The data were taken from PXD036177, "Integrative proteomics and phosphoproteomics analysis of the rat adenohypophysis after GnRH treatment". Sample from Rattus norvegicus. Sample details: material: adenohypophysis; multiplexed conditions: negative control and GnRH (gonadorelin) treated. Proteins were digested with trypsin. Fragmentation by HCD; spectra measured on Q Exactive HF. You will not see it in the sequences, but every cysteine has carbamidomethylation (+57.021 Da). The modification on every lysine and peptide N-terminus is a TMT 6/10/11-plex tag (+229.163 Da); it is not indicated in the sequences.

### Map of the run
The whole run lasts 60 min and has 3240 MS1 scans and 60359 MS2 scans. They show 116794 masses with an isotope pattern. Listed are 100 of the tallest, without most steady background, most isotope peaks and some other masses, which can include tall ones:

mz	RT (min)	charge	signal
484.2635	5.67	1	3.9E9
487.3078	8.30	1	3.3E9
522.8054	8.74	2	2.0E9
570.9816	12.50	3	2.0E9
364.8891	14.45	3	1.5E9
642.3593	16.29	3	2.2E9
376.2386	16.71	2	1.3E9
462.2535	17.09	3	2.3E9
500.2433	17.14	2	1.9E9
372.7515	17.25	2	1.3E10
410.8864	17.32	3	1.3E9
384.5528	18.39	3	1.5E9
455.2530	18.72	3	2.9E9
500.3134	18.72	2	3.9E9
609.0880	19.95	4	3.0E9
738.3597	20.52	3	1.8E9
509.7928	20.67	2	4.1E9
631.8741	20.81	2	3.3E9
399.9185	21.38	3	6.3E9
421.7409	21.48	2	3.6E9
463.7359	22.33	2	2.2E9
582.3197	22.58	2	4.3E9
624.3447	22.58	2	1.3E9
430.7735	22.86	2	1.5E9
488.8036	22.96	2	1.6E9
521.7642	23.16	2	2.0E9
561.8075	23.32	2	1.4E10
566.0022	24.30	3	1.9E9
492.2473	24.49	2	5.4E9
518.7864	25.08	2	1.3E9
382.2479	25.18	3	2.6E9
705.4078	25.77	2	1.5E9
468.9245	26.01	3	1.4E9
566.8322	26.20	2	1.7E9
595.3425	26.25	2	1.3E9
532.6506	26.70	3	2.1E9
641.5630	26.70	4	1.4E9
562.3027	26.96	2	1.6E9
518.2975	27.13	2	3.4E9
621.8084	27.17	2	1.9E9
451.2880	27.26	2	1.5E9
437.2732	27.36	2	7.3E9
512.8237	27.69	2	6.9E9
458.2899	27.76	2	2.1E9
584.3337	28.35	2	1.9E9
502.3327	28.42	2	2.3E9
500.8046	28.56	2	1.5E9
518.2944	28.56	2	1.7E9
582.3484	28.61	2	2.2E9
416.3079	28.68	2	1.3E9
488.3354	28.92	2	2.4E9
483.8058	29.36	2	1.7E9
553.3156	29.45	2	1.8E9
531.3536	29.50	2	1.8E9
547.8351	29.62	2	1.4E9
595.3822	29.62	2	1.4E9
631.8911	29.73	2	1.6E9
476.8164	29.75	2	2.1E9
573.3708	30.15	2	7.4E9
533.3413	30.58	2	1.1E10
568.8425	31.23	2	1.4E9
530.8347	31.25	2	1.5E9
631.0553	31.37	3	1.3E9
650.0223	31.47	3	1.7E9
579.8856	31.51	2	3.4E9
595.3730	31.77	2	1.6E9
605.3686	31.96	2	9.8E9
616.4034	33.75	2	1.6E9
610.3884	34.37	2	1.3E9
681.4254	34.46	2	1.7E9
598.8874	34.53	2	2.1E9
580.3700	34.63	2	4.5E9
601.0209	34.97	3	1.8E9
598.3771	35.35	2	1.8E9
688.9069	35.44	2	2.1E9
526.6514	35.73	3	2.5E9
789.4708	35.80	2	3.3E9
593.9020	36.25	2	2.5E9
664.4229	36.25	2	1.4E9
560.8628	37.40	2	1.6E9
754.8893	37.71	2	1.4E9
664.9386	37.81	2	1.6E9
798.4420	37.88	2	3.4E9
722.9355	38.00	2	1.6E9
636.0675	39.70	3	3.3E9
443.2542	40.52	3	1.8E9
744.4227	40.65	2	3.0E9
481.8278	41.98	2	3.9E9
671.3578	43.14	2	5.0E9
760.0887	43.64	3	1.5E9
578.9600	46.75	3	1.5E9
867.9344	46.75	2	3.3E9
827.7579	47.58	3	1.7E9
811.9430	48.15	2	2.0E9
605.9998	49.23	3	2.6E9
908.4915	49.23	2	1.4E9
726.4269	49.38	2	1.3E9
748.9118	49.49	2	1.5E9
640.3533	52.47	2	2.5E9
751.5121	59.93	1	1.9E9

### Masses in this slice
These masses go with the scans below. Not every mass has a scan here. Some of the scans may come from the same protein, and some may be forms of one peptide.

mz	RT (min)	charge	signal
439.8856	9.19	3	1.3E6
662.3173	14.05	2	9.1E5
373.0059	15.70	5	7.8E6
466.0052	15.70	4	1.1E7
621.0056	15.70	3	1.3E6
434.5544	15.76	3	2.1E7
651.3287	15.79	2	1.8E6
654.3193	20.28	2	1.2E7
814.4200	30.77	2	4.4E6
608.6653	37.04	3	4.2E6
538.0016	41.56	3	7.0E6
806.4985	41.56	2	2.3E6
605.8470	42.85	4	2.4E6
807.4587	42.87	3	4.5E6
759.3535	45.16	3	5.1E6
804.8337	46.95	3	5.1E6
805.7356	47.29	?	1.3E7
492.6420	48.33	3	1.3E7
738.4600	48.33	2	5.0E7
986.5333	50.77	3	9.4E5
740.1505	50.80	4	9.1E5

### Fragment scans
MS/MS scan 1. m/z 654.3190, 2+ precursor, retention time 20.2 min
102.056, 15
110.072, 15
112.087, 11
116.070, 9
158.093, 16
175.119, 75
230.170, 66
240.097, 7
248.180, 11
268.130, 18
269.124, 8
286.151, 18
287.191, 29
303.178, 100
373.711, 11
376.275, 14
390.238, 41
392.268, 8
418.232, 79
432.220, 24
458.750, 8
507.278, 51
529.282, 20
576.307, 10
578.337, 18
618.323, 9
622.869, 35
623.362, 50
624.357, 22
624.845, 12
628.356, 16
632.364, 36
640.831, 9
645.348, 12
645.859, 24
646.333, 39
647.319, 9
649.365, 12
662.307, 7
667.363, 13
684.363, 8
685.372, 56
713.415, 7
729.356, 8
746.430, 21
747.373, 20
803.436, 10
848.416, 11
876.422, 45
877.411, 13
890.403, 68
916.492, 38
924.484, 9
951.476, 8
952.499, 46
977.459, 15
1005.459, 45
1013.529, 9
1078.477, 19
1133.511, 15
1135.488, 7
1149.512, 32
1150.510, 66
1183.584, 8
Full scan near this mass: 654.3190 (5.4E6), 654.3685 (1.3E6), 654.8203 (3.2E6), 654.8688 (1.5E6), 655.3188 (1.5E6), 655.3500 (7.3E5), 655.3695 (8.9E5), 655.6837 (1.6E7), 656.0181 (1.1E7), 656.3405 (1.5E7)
Interpretation: GMPMTEEQR (0.99)
Source protein: Neurobeachin (Nbea, A0A8I6AP41)
Assignments: 303.178 y2 | 418.232 b2 | 175.119 y1 | 890.403 y7 | 230.170 intact tag | 1005.459 b7 | 876.422 b6 | 390.238 a2 | 287.191 b1 | 432.220 y3 | 747.373 b5 | 286.151 y2-NH3 | 158.093 y1-NH3 | 977.459 a7 | 1133.511 b8 | 102.056 immonium E | 112.087 immonium R-NH3 | 848.416 a6 | 729.356 b5-H2O | 662.307 y5

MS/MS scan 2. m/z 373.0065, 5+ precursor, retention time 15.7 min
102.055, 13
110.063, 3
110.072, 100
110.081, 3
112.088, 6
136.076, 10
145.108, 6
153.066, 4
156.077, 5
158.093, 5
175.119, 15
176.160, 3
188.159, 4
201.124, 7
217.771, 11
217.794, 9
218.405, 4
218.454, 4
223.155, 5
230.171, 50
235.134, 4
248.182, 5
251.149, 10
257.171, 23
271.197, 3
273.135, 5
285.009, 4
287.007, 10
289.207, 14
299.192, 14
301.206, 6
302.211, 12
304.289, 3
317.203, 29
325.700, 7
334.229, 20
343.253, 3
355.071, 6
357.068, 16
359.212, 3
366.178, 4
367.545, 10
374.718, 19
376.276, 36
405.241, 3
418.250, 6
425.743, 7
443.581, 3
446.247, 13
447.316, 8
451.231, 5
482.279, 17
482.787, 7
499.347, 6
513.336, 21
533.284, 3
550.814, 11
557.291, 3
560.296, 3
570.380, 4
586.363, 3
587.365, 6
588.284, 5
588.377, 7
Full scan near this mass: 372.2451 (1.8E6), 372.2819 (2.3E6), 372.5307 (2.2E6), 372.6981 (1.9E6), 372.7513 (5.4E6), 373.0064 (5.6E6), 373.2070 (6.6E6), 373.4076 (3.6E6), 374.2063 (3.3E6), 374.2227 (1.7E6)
Interpretation: SESDIHLAEHHK (0.99)
Source protein: Neurobeachin (Nbea, A0A8I6AP41)
Assignments: 110.072 immonium H | 230.171 intact tag | 376.276 y1 | 317.203 b1 | 257.171 y2++ | 513.336 y2 | 482.279 y6++ | 289.207 a1 | 446.247 b2 | 102.055 immonium E | 550.814 y7++ | 251.149 int(IH) | 367.545 y7+++ | 325.700 y3++ | 425.743 y5++ | 418.250 a2 | 223.155 int(IH-CO) | 451.231 int(HLAE) | 366.178 int(DIH) | 405.241 y8+++ | 443.581 y9+++ | 533.284 b3

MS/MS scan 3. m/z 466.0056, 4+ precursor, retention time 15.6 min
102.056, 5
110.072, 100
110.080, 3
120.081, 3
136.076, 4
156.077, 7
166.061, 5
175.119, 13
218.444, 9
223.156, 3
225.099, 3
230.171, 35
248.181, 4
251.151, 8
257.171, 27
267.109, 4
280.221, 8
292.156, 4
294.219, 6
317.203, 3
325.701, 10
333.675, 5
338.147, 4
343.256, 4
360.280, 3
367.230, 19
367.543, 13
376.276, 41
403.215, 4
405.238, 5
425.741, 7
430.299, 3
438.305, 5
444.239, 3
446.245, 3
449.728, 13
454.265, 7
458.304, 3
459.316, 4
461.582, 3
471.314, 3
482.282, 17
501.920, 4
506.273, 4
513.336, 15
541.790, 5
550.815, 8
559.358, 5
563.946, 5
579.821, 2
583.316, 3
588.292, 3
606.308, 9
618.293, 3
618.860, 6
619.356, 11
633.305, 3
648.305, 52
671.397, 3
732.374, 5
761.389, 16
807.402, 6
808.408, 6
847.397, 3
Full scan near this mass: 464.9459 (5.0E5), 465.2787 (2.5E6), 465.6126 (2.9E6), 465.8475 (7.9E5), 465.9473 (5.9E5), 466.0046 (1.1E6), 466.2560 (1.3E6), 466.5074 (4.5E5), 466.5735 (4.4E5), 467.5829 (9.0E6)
Same neutral mass as scan 2, in a different charge state and at about the same time. The peaks in common include scan 2's y2, y2++, y3++, y5++, y6++, y7++, y7+++ and y8+++.
Interpretation: SESDIHLAEHHK (0.99)
Source protein: Neurobeachin (Nbea, A0A8I6AP41)
Assignments: 110.072 immonium H | 648.305 b4 | 376.276 y1 | 230.171 intact tag | 257.171 y2++ | 482.282 y6++ | 761.389 b5 | 513.336 y2 | 367.543 y7+++ | 449.728 b6++ | 325.701 y3++ | 606.308 b9++ | 251.151 int(IH) | 550.815 y7++ | 425.741 y5++ | 405.238 y8+++ | 541.790 b8++ | 102.056 immonium E | 506.273 b7++ | 338.147 int(AEH) | 267.109 int(EH) | 317.203 b1 | 446.245 b2 | 223.156 int(IH-CO)

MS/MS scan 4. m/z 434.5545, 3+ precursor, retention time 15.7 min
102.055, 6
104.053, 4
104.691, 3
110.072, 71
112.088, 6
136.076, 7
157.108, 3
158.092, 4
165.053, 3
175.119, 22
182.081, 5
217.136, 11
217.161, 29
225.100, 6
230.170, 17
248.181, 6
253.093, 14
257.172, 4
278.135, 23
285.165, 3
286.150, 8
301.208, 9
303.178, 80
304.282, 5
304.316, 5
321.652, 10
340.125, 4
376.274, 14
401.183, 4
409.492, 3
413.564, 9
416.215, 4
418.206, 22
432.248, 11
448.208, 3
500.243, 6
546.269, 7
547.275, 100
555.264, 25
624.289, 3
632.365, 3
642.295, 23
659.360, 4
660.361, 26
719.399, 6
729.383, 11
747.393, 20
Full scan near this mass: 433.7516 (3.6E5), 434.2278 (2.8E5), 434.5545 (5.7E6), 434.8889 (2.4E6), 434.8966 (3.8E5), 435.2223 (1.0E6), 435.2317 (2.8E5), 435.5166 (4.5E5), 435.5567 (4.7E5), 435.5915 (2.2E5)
Interpretation: AMDLSHDQR (0.99)
Source protein: Neurobeachin (Nbea, A0A8I6AP41)
Assignments: 547.275 b3 | 303.178 y2 | 110.072 immonium H | 660.361 b4 | 555.264 y4 | 642.295 y5 | 278.135 y4++ | 175.119 y1 | 418.206 y3 | 747.393 b5 | 230.170 intact tag | 253.093 int(HD) | 432.248 b2 | 729.383 b5-H2O | 321.652 y5++ | 301.208 b1 | 286.150 y2-NH3 | 500.243 b7++ | 225.100 int(SH) | 719.399 a5 | 112.088 immonium R-NH3 | 104.053 immonium M | 158.092 y1-NH3 | 340.125 int(SHD) | 401.183 y3-NH3 | 285.165 y2-H2O | 624.289 y5-H2O | 632.365 a4 | 157.108 y1-H2O

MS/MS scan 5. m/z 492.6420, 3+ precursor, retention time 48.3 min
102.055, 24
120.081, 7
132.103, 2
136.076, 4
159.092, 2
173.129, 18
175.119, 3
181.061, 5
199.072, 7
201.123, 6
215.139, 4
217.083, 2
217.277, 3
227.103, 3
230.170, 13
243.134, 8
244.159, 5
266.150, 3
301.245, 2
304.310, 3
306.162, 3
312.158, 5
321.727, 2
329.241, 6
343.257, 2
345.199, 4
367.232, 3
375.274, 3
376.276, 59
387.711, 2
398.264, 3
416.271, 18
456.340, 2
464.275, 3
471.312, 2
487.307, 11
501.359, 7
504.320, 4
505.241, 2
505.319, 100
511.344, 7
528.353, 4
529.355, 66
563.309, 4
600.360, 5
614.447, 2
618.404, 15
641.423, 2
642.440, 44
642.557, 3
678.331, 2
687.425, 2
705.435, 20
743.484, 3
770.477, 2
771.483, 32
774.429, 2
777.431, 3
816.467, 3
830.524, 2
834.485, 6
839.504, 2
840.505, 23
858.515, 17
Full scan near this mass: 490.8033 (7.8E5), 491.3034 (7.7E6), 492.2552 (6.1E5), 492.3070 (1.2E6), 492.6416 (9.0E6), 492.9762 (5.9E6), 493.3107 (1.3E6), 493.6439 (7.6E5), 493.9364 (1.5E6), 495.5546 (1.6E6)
Interpretation: VSILESLEK (0.99)
Source protein: cAMP-dependent protein kinase type I-beta regulatory subunit (Prkar1b, P81377)
Assignments: 505.319 y2 | 529.355 b3 | 376.276 y1 | 642.440 b4 | 771.483 b5 | 102.055 immonium E | 840.505 b6-H2O | 705.435 y4 | 173.129 int(SI-CO) | 416.271 b2 | 858.515 b6 | 618.404 y3 | 230.170 intact tag | 487.307 y2-H2O | 243.134 int(LE) | 199.072 int(ES-H2O) | 501.359 a3 | 511.344 b3-H2O | 834.485 y5 | 329.241 b1 | 201.123 int(SI) | 244.159 y2-H2O++ | 215.139 int(LE-CO) | 816.467 y5-H2O | 398.264 b2-H2O | 743.484 a5 | 687.425 y4-H2O | 614.447 a4 | 830.524 a6 | 217.083 int(ES) | 301.245 a1

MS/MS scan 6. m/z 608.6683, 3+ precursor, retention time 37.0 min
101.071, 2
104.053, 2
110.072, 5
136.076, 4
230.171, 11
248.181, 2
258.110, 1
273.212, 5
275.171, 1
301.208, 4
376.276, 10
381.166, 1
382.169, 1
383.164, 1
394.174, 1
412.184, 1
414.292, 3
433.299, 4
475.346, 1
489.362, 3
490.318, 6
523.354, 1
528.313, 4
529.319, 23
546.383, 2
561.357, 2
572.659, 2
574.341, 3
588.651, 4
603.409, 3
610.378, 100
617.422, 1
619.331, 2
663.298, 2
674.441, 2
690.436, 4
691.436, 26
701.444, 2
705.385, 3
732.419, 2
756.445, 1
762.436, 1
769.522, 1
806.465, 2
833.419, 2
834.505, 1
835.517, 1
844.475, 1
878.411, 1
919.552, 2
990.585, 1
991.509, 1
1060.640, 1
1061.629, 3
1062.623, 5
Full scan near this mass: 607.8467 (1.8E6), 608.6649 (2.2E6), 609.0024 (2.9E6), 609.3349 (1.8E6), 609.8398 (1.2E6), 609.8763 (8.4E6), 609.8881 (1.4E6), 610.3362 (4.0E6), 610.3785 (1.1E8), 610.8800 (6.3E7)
Interpretation: SSVAMQEQMLGGK (0.90)
Source protein: Neurobeachin (Nbea, A0A8I6AP41)
Assignments: 230.171 intact tag | 376.276 y1 | 490.318 y3 | 433.299 y2 | 574.341 b4 | 603.409 y4 | 705.385 b5 | 104.053 immonium M | 101.071 immonium Q

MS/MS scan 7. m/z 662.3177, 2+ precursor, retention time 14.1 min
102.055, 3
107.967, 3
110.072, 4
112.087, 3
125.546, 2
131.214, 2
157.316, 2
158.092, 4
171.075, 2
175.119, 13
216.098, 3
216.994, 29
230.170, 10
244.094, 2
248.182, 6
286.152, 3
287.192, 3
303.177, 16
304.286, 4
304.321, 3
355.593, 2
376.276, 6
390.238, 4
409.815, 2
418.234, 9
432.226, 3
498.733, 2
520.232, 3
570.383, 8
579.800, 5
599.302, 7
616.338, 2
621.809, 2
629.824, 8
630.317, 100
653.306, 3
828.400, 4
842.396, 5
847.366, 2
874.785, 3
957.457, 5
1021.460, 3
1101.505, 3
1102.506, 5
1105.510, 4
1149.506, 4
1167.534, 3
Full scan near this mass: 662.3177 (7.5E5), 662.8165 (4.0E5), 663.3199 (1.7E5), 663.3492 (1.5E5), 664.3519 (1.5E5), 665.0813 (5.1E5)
Relative to scan 1, the neutral mass is about 16.00 Da heavier. Shared peaks include that scan's b1, b2, y1, y2 and y3. Moved by the same mass: that scan's b7 to 1021.460, b8 to 1149.506.
Interpretation: GMPM(+15.99)TEEQR (0.98)
Source protein: Neurobeachin (Nbea, A0A8I6AP41)
Assignments: 630.317 precursor-CH4SO++ | 303.177 y2 | 175.119 y1 | 230.170 intact tag | 418.234 b2 | 842.396 y7-CH4SO | 957.457 b7-CH4SO | 390.238 a2 | 158.092 y1-NH3 | 1149.506 b8 | 102.055 immonium E | 432.226 y3 | 287.192 b1 | 286.152 y2-NH3 | 1021.460 b7 | 112.087 immonium R-NH3 | 653.306 precursor-H2O++

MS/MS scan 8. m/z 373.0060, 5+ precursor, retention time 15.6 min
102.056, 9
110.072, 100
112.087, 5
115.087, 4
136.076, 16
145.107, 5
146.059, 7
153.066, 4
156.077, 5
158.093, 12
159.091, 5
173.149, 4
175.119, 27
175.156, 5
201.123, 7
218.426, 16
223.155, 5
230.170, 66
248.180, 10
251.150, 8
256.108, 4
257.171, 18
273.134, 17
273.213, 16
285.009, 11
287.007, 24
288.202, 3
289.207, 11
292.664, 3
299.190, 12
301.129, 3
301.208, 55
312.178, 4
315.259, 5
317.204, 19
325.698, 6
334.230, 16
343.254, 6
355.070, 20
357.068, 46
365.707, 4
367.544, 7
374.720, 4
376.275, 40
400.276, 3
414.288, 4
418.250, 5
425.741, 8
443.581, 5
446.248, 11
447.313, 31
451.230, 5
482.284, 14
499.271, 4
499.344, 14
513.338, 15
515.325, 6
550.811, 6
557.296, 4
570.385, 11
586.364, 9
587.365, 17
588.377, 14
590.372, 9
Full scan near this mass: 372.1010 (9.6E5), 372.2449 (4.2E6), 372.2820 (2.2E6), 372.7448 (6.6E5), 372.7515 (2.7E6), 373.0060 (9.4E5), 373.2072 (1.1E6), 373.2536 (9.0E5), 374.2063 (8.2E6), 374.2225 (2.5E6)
The same neutral mass as scan 3, at another charge and at about the same time. Shared peaks include that scan's y1, y2, y2++, y3++, y5++, y6++, y7++ and y7+++.
Interpretation: SESDIHLAEHHK (0.99)
Source protein: Neurobeachin (Nbea, A0A8I6AP41)
Assignments: 110.072 immonium H | 230.170 intact tag | 376.275 y1 | 317.204 b1 | 257.171 y2++ | 513.338 y2 | 482.284 y6++ | 289.207 a1 | 446.248 b2 | 102.056 immonium E | 425.741 y5++ | 367.544 y7+++ | 550.811 y7++ | 325.698 y3++ | 418.250 a2 | 451.230 int(HLAE) | 443.581 y9+++

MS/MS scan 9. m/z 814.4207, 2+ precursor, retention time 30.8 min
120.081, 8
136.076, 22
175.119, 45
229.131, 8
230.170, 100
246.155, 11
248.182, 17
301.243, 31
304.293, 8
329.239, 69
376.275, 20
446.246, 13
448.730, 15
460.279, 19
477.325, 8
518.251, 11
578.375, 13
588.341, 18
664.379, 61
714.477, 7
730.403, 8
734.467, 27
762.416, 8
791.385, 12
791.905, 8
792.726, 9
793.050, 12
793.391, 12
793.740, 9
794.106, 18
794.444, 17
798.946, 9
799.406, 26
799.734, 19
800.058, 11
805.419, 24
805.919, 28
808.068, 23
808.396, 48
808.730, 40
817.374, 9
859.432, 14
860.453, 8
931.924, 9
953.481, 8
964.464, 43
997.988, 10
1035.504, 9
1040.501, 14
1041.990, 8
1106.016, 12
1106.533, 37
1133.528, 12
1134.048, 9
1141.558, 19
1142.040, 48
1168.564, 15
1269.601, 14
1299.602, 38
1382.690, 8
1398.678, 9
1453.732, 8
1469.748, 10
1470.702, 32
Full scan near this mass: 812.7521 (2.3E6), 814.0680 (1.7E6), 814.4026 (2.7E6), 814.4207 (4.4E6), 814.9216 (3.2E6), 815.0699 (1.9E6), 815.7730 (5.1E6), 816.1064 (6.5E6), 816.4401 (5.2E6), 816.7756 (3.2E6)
Interpretation: VMQSSSDAAYLAR (0.99)
Source protein: 3-ketoacyl-CoA thiolase, mitochondrial (Acaa2, P13437)
Assignments: 230.170 intact tag | 329.239 b1 | 664.379 y6 | 175.119 y1 | 964.464 b7 | 1299.602 y12 | 1106.533 b9 | 301.243 a1 | 805.919 precursor-NH3++ | 805.419 precursor-H2O++ | 136.076 immonium Y | 460.279 b2 | 588.341 b3 | 1168.564 y11 | 1269.601 b10 | 1040.501 y10 | 246.155 y2 | 1035.504 b8 | 953.481 y9 | 229.131 y2-NH3 | 1453.732 b12 | 762.416 b5 | 1382.690 b11

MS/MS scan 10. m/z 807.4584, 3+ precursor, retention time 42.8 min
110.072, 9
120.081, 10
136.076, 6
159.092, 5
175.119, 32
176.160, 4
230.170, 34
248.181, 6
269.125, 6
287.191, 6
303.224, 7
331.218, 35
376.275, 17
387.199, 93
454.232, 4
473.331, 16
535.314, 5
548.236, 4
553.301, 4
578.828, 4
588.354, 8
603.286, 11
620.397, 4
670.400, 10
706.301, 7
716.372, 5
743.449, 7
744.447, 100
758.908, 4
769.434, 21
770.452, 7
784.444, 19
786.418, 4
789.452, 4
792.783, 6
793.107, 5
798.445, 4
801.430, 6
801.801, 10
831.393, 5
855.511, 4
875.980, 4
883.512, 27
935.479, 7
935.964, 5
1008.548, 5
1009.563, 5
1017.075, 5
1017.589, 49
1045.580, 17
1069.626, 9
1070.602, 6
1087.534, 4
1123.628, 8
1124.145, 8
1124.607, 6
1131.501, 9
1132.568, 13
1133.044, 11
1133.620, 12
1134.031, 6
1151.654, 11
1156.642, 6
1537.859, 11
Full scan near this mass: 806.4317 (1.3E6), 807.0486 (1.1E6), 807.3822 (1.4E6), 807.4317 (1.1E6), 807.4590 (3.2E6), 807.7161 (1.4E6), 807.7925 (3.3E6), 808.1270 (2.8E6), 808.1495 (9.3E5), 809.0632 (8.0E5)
Interpretation: TPLENVPGNLSPIKDPDR (0.90)
Source protein: Neurobeachin (Nbea, A0A8I6AP41)
Assignments: 387.199 y3 | 1017.589 b15++ | 331.218 b1 | 230.170 intact tag | 175.119 y1 | 883.512 b6 | 769.434 y12++ | 784.444 b5 | 1045.580 y17++ | 1133.620 b9-H2O | 1537.859 y12 | 670.400 b4 | 1069.626 y7 | 1123.628 b17++ | 303.224 a1 | 269.125 int(PGN) | 535.314 y7++ | 855.511 a6 | 454.232 int(PLEN) | 553.301 int(PLENV) | 578.828 y8++

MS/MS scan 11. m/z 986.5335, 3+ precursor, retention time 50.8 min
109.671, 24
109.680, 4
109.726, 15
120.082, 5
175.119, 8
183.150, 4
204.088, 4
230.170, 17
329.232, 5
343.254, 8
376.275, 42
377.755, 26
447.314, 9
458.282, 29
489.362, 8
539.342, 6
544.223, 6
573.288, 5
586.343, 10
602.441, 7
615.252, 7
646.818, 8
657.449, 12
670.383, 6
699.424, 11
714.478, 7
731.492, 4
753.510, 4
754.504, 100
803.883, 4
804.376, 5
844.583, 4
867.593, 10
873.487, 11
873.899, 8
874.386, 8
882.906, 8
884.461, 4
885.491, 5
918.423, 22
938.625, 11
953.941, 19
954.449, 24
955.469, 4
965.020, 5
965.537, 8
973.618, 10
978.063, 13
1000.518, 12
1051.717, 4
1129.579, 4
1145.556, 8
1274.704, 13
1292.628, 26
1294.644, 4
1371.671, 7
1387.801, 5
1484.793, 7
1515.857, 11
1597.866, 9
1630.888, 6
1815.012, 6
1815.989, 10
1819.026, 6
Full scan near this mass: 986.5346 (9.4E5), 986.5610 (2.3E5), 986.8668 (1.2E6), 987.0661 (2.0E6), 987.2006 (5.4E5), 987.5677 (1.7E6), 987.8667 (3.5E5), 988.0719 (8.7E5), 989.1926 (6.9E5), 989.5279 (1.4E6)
Interpretation: HGPDTFFNFPGCSAAAIALPPIAK (0.99)
Source protein: Neurobeachin (Nbea, A0A8I6AP41)
Assignments: 754.504 y5 | 376.275 y1 | 1292.628 b9 | 377.755 y5++ | 954.449 b16++ isotope | 918.423 b15++ | 953.941 b16++ | 230.170 intact tag | 657.449 y4 | 938.625 y7 | 867.593 y6 | 447.314 y2 | 873.899 b14-H2O++ | 882.906 b14++ | 646.818 b9++ | 874.386 b14-NH3++ | 1145.556 b8 | 1371.671 b10-H2O | 544.223 int(PGCSAA) | 573.288 b8++ | 120.082 immonium F | 329.232 y4++ | 803.883 b12++ | 1051.717 y8 | 884.461 b6
Likely also present: LDQIGEDELELLK, 2+, precursor 987.07. Ions: 458.282 b2 | 489.362 y2 | 586.343 b3 | 602.441 y3 | 699.424 b4 | 731.492 y4 | 885.491 b6 | 973.618 y6 | 1000.518 b7 | 1274.704 y9 | 1515.857 y11

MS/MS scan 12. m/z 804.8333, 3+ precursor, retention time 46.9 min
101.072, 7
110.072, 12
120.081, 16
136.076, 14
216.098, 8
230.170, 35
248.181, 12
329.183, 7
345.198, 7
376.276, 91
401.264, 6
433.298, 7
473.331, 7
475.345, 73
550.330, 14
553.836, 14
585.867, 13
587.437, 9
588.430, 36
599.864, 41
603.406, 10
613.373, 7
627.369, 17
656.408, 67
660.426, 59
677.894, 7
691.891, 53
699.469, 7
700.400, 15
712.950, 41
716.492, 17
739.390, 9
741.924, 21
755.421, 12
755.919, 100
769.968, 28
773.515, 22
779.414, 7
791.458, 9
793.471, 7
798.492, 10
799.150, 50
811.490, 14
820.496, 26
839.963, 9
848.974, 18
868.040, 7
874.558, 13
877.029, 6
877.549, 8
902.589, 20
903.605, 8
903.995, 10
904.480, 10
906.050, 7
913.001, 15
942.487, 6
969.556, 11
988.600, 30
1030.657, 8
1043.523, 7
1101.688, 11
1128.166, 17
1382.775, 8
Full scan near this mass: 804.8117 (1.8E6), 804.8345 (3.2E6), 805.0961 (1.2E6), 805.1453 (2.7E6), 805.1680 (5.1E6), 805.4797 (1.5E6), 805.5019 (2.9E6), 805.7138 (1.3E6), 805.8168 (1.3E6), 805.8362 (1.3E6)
Interpretation: DVKPSNVLINTLGQVK (0.99)
Source protein: mitogen-activated protein kinase kinase (Map2k6, A0ABK0M3C5)
Assignments: 376.276 y1 | 475.345 y2 | 656.408 b8++ | 660.426 y4 | 799.150 precursor-NH3+++ | 712.950 b9++ | 599.864 b7++ | 230.170 intact tag | 988.600 y7 | 769.968 b10++ | 820.496 b11++ | 773.515 y5 | 811.490 b11-H2O++ | 550.330 b6++ | 874.558 y6 | 1101.688 y8 | 603.406 y3 | 216.098 int(NT) | 868.040 b12-H2O++ | 345.198 b1 | 329.183 int(INT) | 101.072 immonium Q | 877.029 b12++ | 401.264 b3++
Likely also present: KFPSSTFEQVSQLVK, 3+, precursor 804.81. Ions: 588.430 y3 | 716.492 y4 | 902.589 y6 | 1382.775 b8

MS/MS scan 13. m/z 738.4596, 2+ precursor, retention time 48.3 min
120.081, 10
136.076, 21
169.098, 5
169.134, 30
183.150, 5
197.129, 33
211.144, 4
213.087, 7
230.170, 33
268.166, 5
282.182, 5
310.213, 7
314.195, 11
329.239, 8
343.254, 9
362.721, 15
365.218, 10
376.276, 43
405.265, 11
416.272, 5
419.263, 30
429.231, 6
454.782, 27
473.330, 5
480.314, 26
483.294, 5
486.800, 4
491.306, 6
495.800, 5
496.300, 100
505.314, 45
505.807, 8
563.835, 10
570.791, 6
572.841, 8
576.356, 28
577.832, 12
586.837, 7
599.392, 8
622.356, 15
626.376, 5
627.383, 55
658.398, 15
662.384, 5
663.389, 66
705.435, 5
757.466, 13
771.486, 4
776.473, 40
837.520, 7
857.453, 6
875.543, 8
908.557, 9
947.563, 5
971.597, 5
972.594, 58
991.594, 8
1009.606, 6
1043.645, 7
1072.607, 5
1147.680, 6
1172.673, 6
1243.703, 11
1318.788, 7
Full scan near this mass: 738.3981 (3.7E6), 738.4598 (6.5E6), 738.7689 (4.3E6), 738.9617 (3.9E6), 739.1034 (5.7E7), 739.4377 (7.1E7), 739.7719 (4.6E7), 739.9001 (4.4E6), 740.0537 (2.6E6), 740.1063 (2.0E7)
Same neutral mass as scan 5, in a different charge state and at about the same time. Shared peaks include that scan's b1, b2, b5, y1, y2 and y4.
Interpretation: VSILESLEK (0.85)
Source protein: cAMP-dependent protein kinase type I-beta regulatory subunit (Prkar1b, P81377)
Assignments: 505.314 y2 | 376.276 y1 | 230.170 intact tag | 329.239 b1 | 1147.680 y8 | 416.272 b2 | 705.435 y4 | 947.563 y6 | 971.597 b7 | 771.486 b5
Likely also present: IHFPLATYAPVISAEK, 3+, precursor 739.10. Ions: 480.314 b2 | 576.356 y3 | 627.383 b3 | 663.389 y4 | 776.473 y5 | 837.520 b5 | 875.543 y6 | 908.557 b6 | 972.594 y7 | 1009.606 b7 | 1172.673 b8 | 1243.703 b9

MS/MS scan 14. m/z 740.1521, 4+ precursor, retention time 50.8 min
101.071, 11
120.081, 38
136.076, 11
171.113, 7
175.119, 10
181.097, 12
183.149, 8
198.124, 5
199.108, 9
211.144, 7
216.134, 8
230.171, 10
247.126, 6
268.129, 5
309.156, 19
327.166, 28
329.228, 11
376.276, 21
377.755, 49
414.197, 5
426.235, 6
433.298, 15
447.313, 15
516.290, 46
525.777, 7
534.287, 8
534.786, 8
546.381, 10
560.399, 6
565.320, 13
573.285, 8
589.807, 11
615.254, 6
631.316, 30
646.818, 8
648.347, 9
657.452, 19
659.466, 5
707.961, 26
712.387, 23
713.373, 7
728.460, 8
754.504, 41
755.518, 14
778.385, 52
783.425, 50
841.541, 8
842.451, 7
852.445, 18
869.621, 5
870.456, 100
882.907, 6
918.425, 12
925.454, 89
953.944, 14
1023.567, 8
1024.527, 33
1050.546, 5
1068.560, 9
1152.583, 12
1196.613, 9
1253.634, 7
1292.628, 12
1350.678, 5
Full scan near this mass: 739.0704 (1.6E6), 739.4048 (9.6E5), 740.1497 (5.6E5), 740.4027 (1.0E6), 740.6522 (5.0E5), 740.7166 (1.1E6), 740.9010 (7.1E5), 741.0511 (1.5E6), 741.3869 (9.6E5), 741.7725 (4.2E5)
Same neutral mass as scan 11, in a different charge state and at about the same time. The peaks in common include scan 11's b15++, b16++, y1, y2, y4, y4++, y5 and y5++.
Interpretation: HGPDTFFNFPGCSAAAIALPPIAK (0.90)
Source protein: Neurobeachin (Nbea, A0A8I6AP41)
Assignments: 377.755 y5++ | 754.504 y5 | 120.081 immonium F | 376.276 y1 | 657.452 y4 | 447.313 y2 | 953.944 b16++ | 918.425 b15++ | 1292.628 b9 | 329.228 y4++ | 230.171 intact tag | 646.818 b9++ | 573.285 b8++ | 882.907 b14++ | 560.399 y3

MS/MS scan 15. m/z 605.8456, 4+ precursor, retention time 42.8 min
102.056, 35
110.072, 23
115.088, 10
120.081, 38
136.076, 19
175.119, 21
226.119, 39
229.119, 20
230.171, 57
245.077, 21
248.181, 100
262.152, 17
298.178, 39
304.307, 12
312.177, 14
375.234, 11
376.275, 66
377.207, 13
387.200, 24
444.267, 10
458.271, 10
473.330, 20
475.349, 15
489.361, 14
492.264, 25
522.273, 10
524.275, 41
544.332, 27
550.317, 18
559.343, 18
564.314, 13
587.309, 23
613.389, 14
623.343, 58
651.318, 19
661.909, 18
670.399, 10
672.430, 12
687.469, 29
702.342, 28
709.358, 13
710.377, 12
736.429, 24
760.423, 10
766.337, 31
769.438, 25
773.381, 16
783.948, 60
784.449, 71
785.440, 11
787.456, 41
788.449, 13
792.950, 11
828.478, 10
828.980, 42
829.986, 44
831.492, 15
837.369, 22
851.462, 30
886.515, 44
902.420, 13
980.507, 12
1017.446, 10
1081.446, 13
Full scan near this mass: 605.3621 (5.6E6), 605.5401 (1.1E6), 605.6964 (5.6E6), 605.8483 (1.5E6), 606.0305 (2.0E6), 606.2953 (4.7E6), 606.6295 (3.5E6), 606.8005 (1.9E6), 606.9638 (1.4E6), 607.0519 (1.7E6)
The same neutral mass as scan 10, in a different charge state and at about the same time. The peaks in common include scan 10's b4, b5, y1, y3 and y12++.
Interpretation: TPLENVPGNLSPIKDPDR (0.90)
Source protein: Neurobeachin (Nbea, A0A8I6AP41)
Assignments: 784.449 b5 | 230.171 intact tag | 102.056 immonium E | 769.438 y12++ | 387.200 y3 | 175.119 y1 | 670.399 b4 | 760.423 y12-H2O++
Likely also present: M(+15.99)FVLDEADEM(+15.99)LSR, 3+, precursor 606.30. Ions: 262.152 y2 | 375.234 y3 | 522.273 y4 | 524.275 b2 | 623.343 b3 | 651.318 y5 | 736.429 b4 | 851.462 b5 | 980.507 b6 | 1081.446 y9

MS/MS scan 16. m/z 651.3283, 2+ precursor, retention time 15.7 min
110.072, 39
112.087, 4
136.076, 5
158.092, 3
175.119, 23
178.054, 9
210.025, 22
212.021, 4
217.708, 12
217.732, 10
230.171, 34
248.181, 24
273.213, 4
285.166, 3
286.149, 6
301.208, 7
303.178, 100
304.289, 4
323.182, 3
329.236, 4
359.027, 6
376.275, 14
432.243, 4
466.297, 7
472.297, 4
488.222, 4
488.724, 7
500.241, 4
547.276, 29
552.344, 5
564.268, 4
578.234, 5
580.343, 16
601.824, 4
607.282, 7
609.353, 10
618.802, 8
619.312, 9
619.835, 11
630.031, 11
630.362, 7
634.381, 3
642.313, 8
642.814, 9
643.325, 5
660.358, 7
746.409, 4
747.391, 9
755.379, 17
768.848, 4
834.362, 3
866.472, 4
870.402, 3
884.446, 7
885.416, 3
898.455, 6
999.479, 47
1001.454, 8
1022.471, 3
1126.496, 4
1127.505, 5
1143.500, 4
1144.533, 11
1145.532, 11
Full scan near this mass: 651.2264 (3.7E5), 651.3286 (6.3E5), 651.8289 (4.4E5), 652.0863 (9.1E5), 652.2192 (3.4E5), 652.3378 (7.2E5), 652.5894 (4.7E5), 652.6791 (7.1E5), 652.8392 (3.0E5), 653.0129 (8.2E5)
The same neutral mass as scan 4, in a different charge state and at about the same time. The peaks in common include that scan's b1, b2, b3, b4, b5, b7++, y1 and y2.
Interpretation: AMDLSHDQR (0.99)
Source protein: Neurobeachin (Nbea, A0A8I6AP41)
Assignments: 303.178 y2 | 999.479 b7 | 110.072 immonium H | 230.171 intact tag | 547.276 b3 | 175.119 y1 | 755.379 y6 | 642.814 precursor-NH3++ | 747.391 b5 | 1001.454 y8 | 642.313 precursor-H2O++ | 301.208 b1 | 660.358 b4 | 884.446 b6 | 286.149 y2-NH3 | 432.243 b2 | 112.087 immonium R-NH3 | 273.213 a1 | 500.241 b7++ | 564.268 b8++ | 158.092 y1-NH3 | 870.402 y7 | 285.166 y2-H2O

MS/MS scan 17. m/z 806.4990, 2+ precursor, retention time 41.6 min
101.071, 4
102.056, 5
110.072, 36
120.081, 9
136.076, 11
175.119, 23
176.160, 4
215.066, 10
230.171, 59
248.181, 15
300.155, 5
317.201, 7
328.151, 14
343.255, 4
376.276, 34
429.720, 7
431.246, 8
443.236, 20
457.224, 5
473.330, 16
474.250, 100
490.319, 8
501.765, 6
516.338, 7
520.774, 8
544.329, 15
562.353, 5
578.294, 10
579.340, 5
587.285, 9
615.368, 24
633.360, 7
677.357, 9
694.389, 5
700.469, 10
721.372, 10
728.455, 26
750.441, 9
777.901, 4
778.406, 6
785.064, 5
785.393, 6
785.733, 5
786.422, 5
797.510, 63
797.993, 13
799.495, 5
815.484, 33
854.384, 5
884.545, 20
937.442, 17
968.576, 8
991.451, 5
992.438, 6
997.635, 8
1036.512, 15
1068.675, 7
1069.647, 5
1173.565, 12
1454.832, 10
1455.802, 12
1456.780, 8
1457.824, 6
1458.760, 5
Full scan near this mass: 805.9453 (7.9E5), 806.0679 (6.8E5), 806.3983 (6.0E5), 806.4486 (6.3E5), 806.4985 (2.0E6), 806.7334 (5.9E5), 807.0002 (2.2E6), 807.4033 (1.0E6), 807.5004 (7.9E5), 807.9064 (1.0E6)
Interpretation: SNLALSPPLNK (0.99)
Source protein: Intraflagellar transport protein 22 homolog (Ift22, Q5FVJ7)
Assignments: 797.510 y5 | 230.171 intact tag | 376.276 y1 | 815.484 b6 | 728.455 b5 | 615.368 b4 | 884.545 y6 | 544.329 b3 | 797.993 precursor-NH3++ | 431.246 b2 | 997.635 y7 | 490.319 y2 | 516.338 a3 | 1068.675 y8 | 317.201 b1

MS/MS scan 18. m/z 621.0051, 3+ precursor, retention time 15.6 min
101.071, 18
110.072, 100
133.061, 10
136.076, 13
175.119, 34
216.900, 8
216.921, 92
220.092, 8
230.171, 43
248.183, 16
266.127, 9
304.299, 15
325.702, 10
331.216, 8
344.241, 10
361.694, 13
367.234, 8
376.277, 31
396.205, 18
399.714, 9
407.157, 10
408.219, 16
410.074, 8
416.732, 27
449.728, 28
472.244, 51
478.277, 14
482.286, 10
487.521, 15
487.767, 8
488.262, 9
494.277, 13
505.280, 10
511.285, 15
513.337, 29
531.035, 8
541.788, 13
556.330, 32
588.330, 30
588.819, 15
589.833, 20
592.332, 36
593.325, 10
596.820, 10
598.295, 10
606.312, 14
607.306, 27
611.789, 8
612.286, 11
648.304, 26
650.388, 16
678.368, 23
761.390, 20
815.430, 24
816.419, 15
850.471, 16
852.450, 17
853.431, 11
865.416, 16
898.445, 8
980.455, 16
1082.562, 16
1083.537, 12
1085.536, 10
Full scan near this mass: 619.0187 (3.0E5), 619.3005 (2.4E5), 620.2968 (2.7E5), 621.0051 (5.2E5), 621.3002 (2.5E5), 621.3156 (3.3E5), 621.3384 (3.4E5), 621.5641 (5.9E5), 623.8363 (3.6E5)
The same neutral mass as scan 8, in a different charge state and at about the same time. The peaks in common include scan 8's y1, y2, y3++ and y6++.
Interpretation: SESDIHLAEHHK (0.99)
Source protein: Neurobeachin (Nbea, A0A8I6AP41)
Assignments: 110.072 immonium H | 230.171 intact tag | 376.277 y1 | 513.337 y2 | 449.728 b6++ | 416.732 y5-H2O++ | 648.304 b4 | 761.390 b5 | 650.388 y3 | 850.471 y5 | 1082.562 b8 | 606.312 b9++ | 541.788 b8++ | 505.280 a3 | 325.702 y3++ | 482.286 y6++ | 898.445 b6

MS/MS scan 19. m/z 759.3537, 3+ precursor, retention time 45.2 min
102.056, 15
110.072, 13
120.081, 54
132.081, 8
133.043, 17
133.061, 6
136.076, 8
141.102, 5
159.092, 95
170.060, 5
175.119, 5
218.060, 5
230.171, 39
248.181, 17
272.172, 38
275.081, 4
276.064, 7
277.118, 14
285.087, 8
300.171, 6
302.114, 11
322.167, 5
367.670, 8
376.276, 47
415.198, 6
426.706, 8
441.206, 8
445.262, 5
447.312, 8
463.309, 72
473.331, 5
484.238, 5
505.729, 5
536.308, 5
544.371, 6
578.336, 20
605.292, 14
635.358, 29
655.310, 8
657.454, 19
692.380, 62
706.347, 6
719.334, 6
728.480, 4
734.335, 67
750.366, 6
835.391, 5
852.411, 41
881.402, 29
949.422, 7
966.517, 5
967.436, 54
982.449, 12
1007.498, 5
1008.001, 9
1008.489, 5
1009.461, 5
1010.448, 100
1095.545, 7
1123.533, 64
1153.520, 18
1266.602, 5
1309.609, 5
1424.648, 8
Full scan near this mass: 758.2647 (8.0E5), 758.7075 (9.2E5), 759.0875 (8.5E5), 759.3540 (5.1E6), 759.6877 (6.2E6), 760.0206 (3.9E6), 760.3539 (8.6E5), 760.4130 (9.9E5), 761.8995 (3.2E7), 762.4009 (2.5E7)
Interpretation: GTGCEFELWDCGGDSK (0.99)
Source protein: Intraflagellar transport protein 22 homolog (Ift22, Q5FVJ7)
Assignments: 1010.448 b7 | 159.092 immonium W | 463.309 y2 | 734.335 b5 | 1123.533 b8 | 692.380 y5 | 967.436 y7 | 120.081 immonium F | 376.276 y1 | 852.411 y6 | 230.171 intact tag | 635.358 y4 | 881.402 b6 | 578.336 y3 | 1153.520 y8 | 133.043 immonium C(cam) | 102.056 immonium E | 605.292 b4 | 277.118 int(EF) | 982.449 a7 | 302.114 int(WD) | 426.706 y6++ | 1424.648 b10 | 949.422 y7-H2O | 276.064 int(DC) | 300.171 int(LW) | 415.198 int(LWD) | 835.391 y6-NH3 | 1309.609 b9 | 445.262 b3 | 218.060 int(GC) | 1266.602 y9 | 275.081 int(CGG)

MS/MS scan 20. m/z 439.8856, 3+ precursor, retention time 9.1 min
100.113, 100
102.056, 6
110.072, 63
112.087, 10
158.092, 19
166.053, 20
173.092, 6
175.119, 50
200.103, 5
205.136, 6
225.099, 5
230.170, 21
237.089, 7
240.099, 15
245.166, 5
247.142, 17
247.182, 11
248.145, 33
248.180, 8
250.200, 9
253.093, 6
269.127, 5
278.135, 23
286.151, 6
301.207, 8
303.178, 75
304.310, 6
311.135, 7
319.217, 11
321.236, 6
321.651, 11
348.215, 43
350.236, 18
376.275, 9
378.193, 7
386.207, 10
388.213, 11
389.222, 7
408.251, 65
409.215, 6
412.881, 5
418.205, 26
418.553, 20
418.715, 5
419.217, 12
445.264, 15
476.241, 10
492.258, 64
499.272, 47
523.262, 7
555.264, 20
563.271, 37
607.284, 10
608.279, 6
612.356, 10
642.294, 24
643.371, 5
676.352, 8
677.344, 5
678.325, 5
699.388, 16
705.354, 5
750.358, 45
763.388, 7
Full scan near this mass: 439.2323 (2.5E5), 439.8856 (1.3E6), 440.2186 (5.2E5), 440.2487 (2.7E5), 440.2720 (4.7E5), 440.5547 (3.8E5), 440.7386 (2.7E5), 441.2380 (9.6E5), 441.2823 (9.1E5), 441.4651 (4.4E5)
Against scan 16, the neutral mass is about 15.99 Da heavier. Recurring here: scan 16's b1, y1 and y2. Shifted by that mass: scan 16's b3 to 563.271, b4 to 676.352, b5 to 763.388.
Interpretation: AM(+15.99)DLSHDQR (0.99)
Source protein: Neurobeachin (Nbea, A0A8I6AP41)
Assignments: 303.178 y2 | 110.072 immonium H | 175.119 y1 | 499.272 b3-CH4SO | 563.271 b3 | 418.205 y3 | 642.294 y5 | 278.135 y4++ | 230.170 intact tag | 418.553 precursor-CH4SO+++ | 555.264 y4 | 158.092 y1-NH3 | 699.388 b5-CH4SO | 321.651 y5++ | 612.356 b4-CH4SO | 112.087 immonium R-NH3 | 301.207 b1 | 676.352 b4 | 763.388 b5 | 378.193 y6++ | 286.151 y2-NH3 | 269.127 y4-H2O++

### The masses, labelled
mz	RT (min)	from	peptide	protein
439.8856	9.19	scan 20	AM(+15.99)DLSHDQR	Nbea
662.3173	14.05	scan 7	GMPM(+15.99)TEEQR	Nbea
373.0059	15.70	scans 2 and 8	SESDIHLAEHHK	Nbea
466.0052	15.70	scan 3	SESDIHLAEHHK	Nbea
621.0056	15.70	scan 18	SESDIHLAEHHK	Nbea
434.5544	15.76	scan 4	AMDLSHDQR	Nbea
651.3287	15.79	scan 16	AMDLSHDQR	Nbea
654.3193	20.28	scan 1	GMPMTEEQR	Nbea
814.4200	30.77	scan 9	VMQSSSDAAYLAR	Acaa2
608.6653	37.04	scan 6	SSVAMQEQMLGGK	Nbea
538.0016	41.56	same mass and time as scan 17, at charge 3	SNLALSPPLNK	Ift22
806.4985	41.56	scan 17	SNLALSPPLNK	Ift22
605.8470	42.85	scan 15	TPLENVPGNLSPIKDPDR	Nbea
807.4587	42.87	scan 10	TPLENVPGNLSPIKDPDR	Nbea
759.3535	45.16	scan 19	GTGCEFELWDCGGDSK	Ift22
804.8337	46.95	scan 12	DVKPSNVLINTLGQVK	Map2k6
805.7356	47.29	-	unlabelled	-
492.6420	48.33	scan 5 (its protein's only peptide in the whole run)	VSILESLEK	Prkar1b (rests on one peptide)
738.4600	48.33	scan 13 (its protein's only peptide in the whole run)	VSILESLEK	Prkar1b (rests on one peptide)
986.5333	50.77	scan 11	HGPDTFFNFPGCSAAAIALPPIAK	Nbea
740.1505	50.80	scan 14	HGPDTFFNFPGCSAAAIALPPIAK	Nbea

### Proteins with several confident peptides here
- Scans 1, 2, 3, 4, 6, 7, 8, 10, 11, 14, 15, 16, 18 and 20: 6 peptides of Neurobeachin (Nbea, A0A8I6AP41). These scans cover residues 219-242, 412-423, 529-541, 1301-1309, 1508-1525 and 2919-2927 of its 2956 residues.
- Scans 17 and 19: 2 peptides of Intraflagellar transport protein 22 homolog (Ift22, Q5FVJ7). These scans cover residues 54-69 and 132-142 of its 185 residues.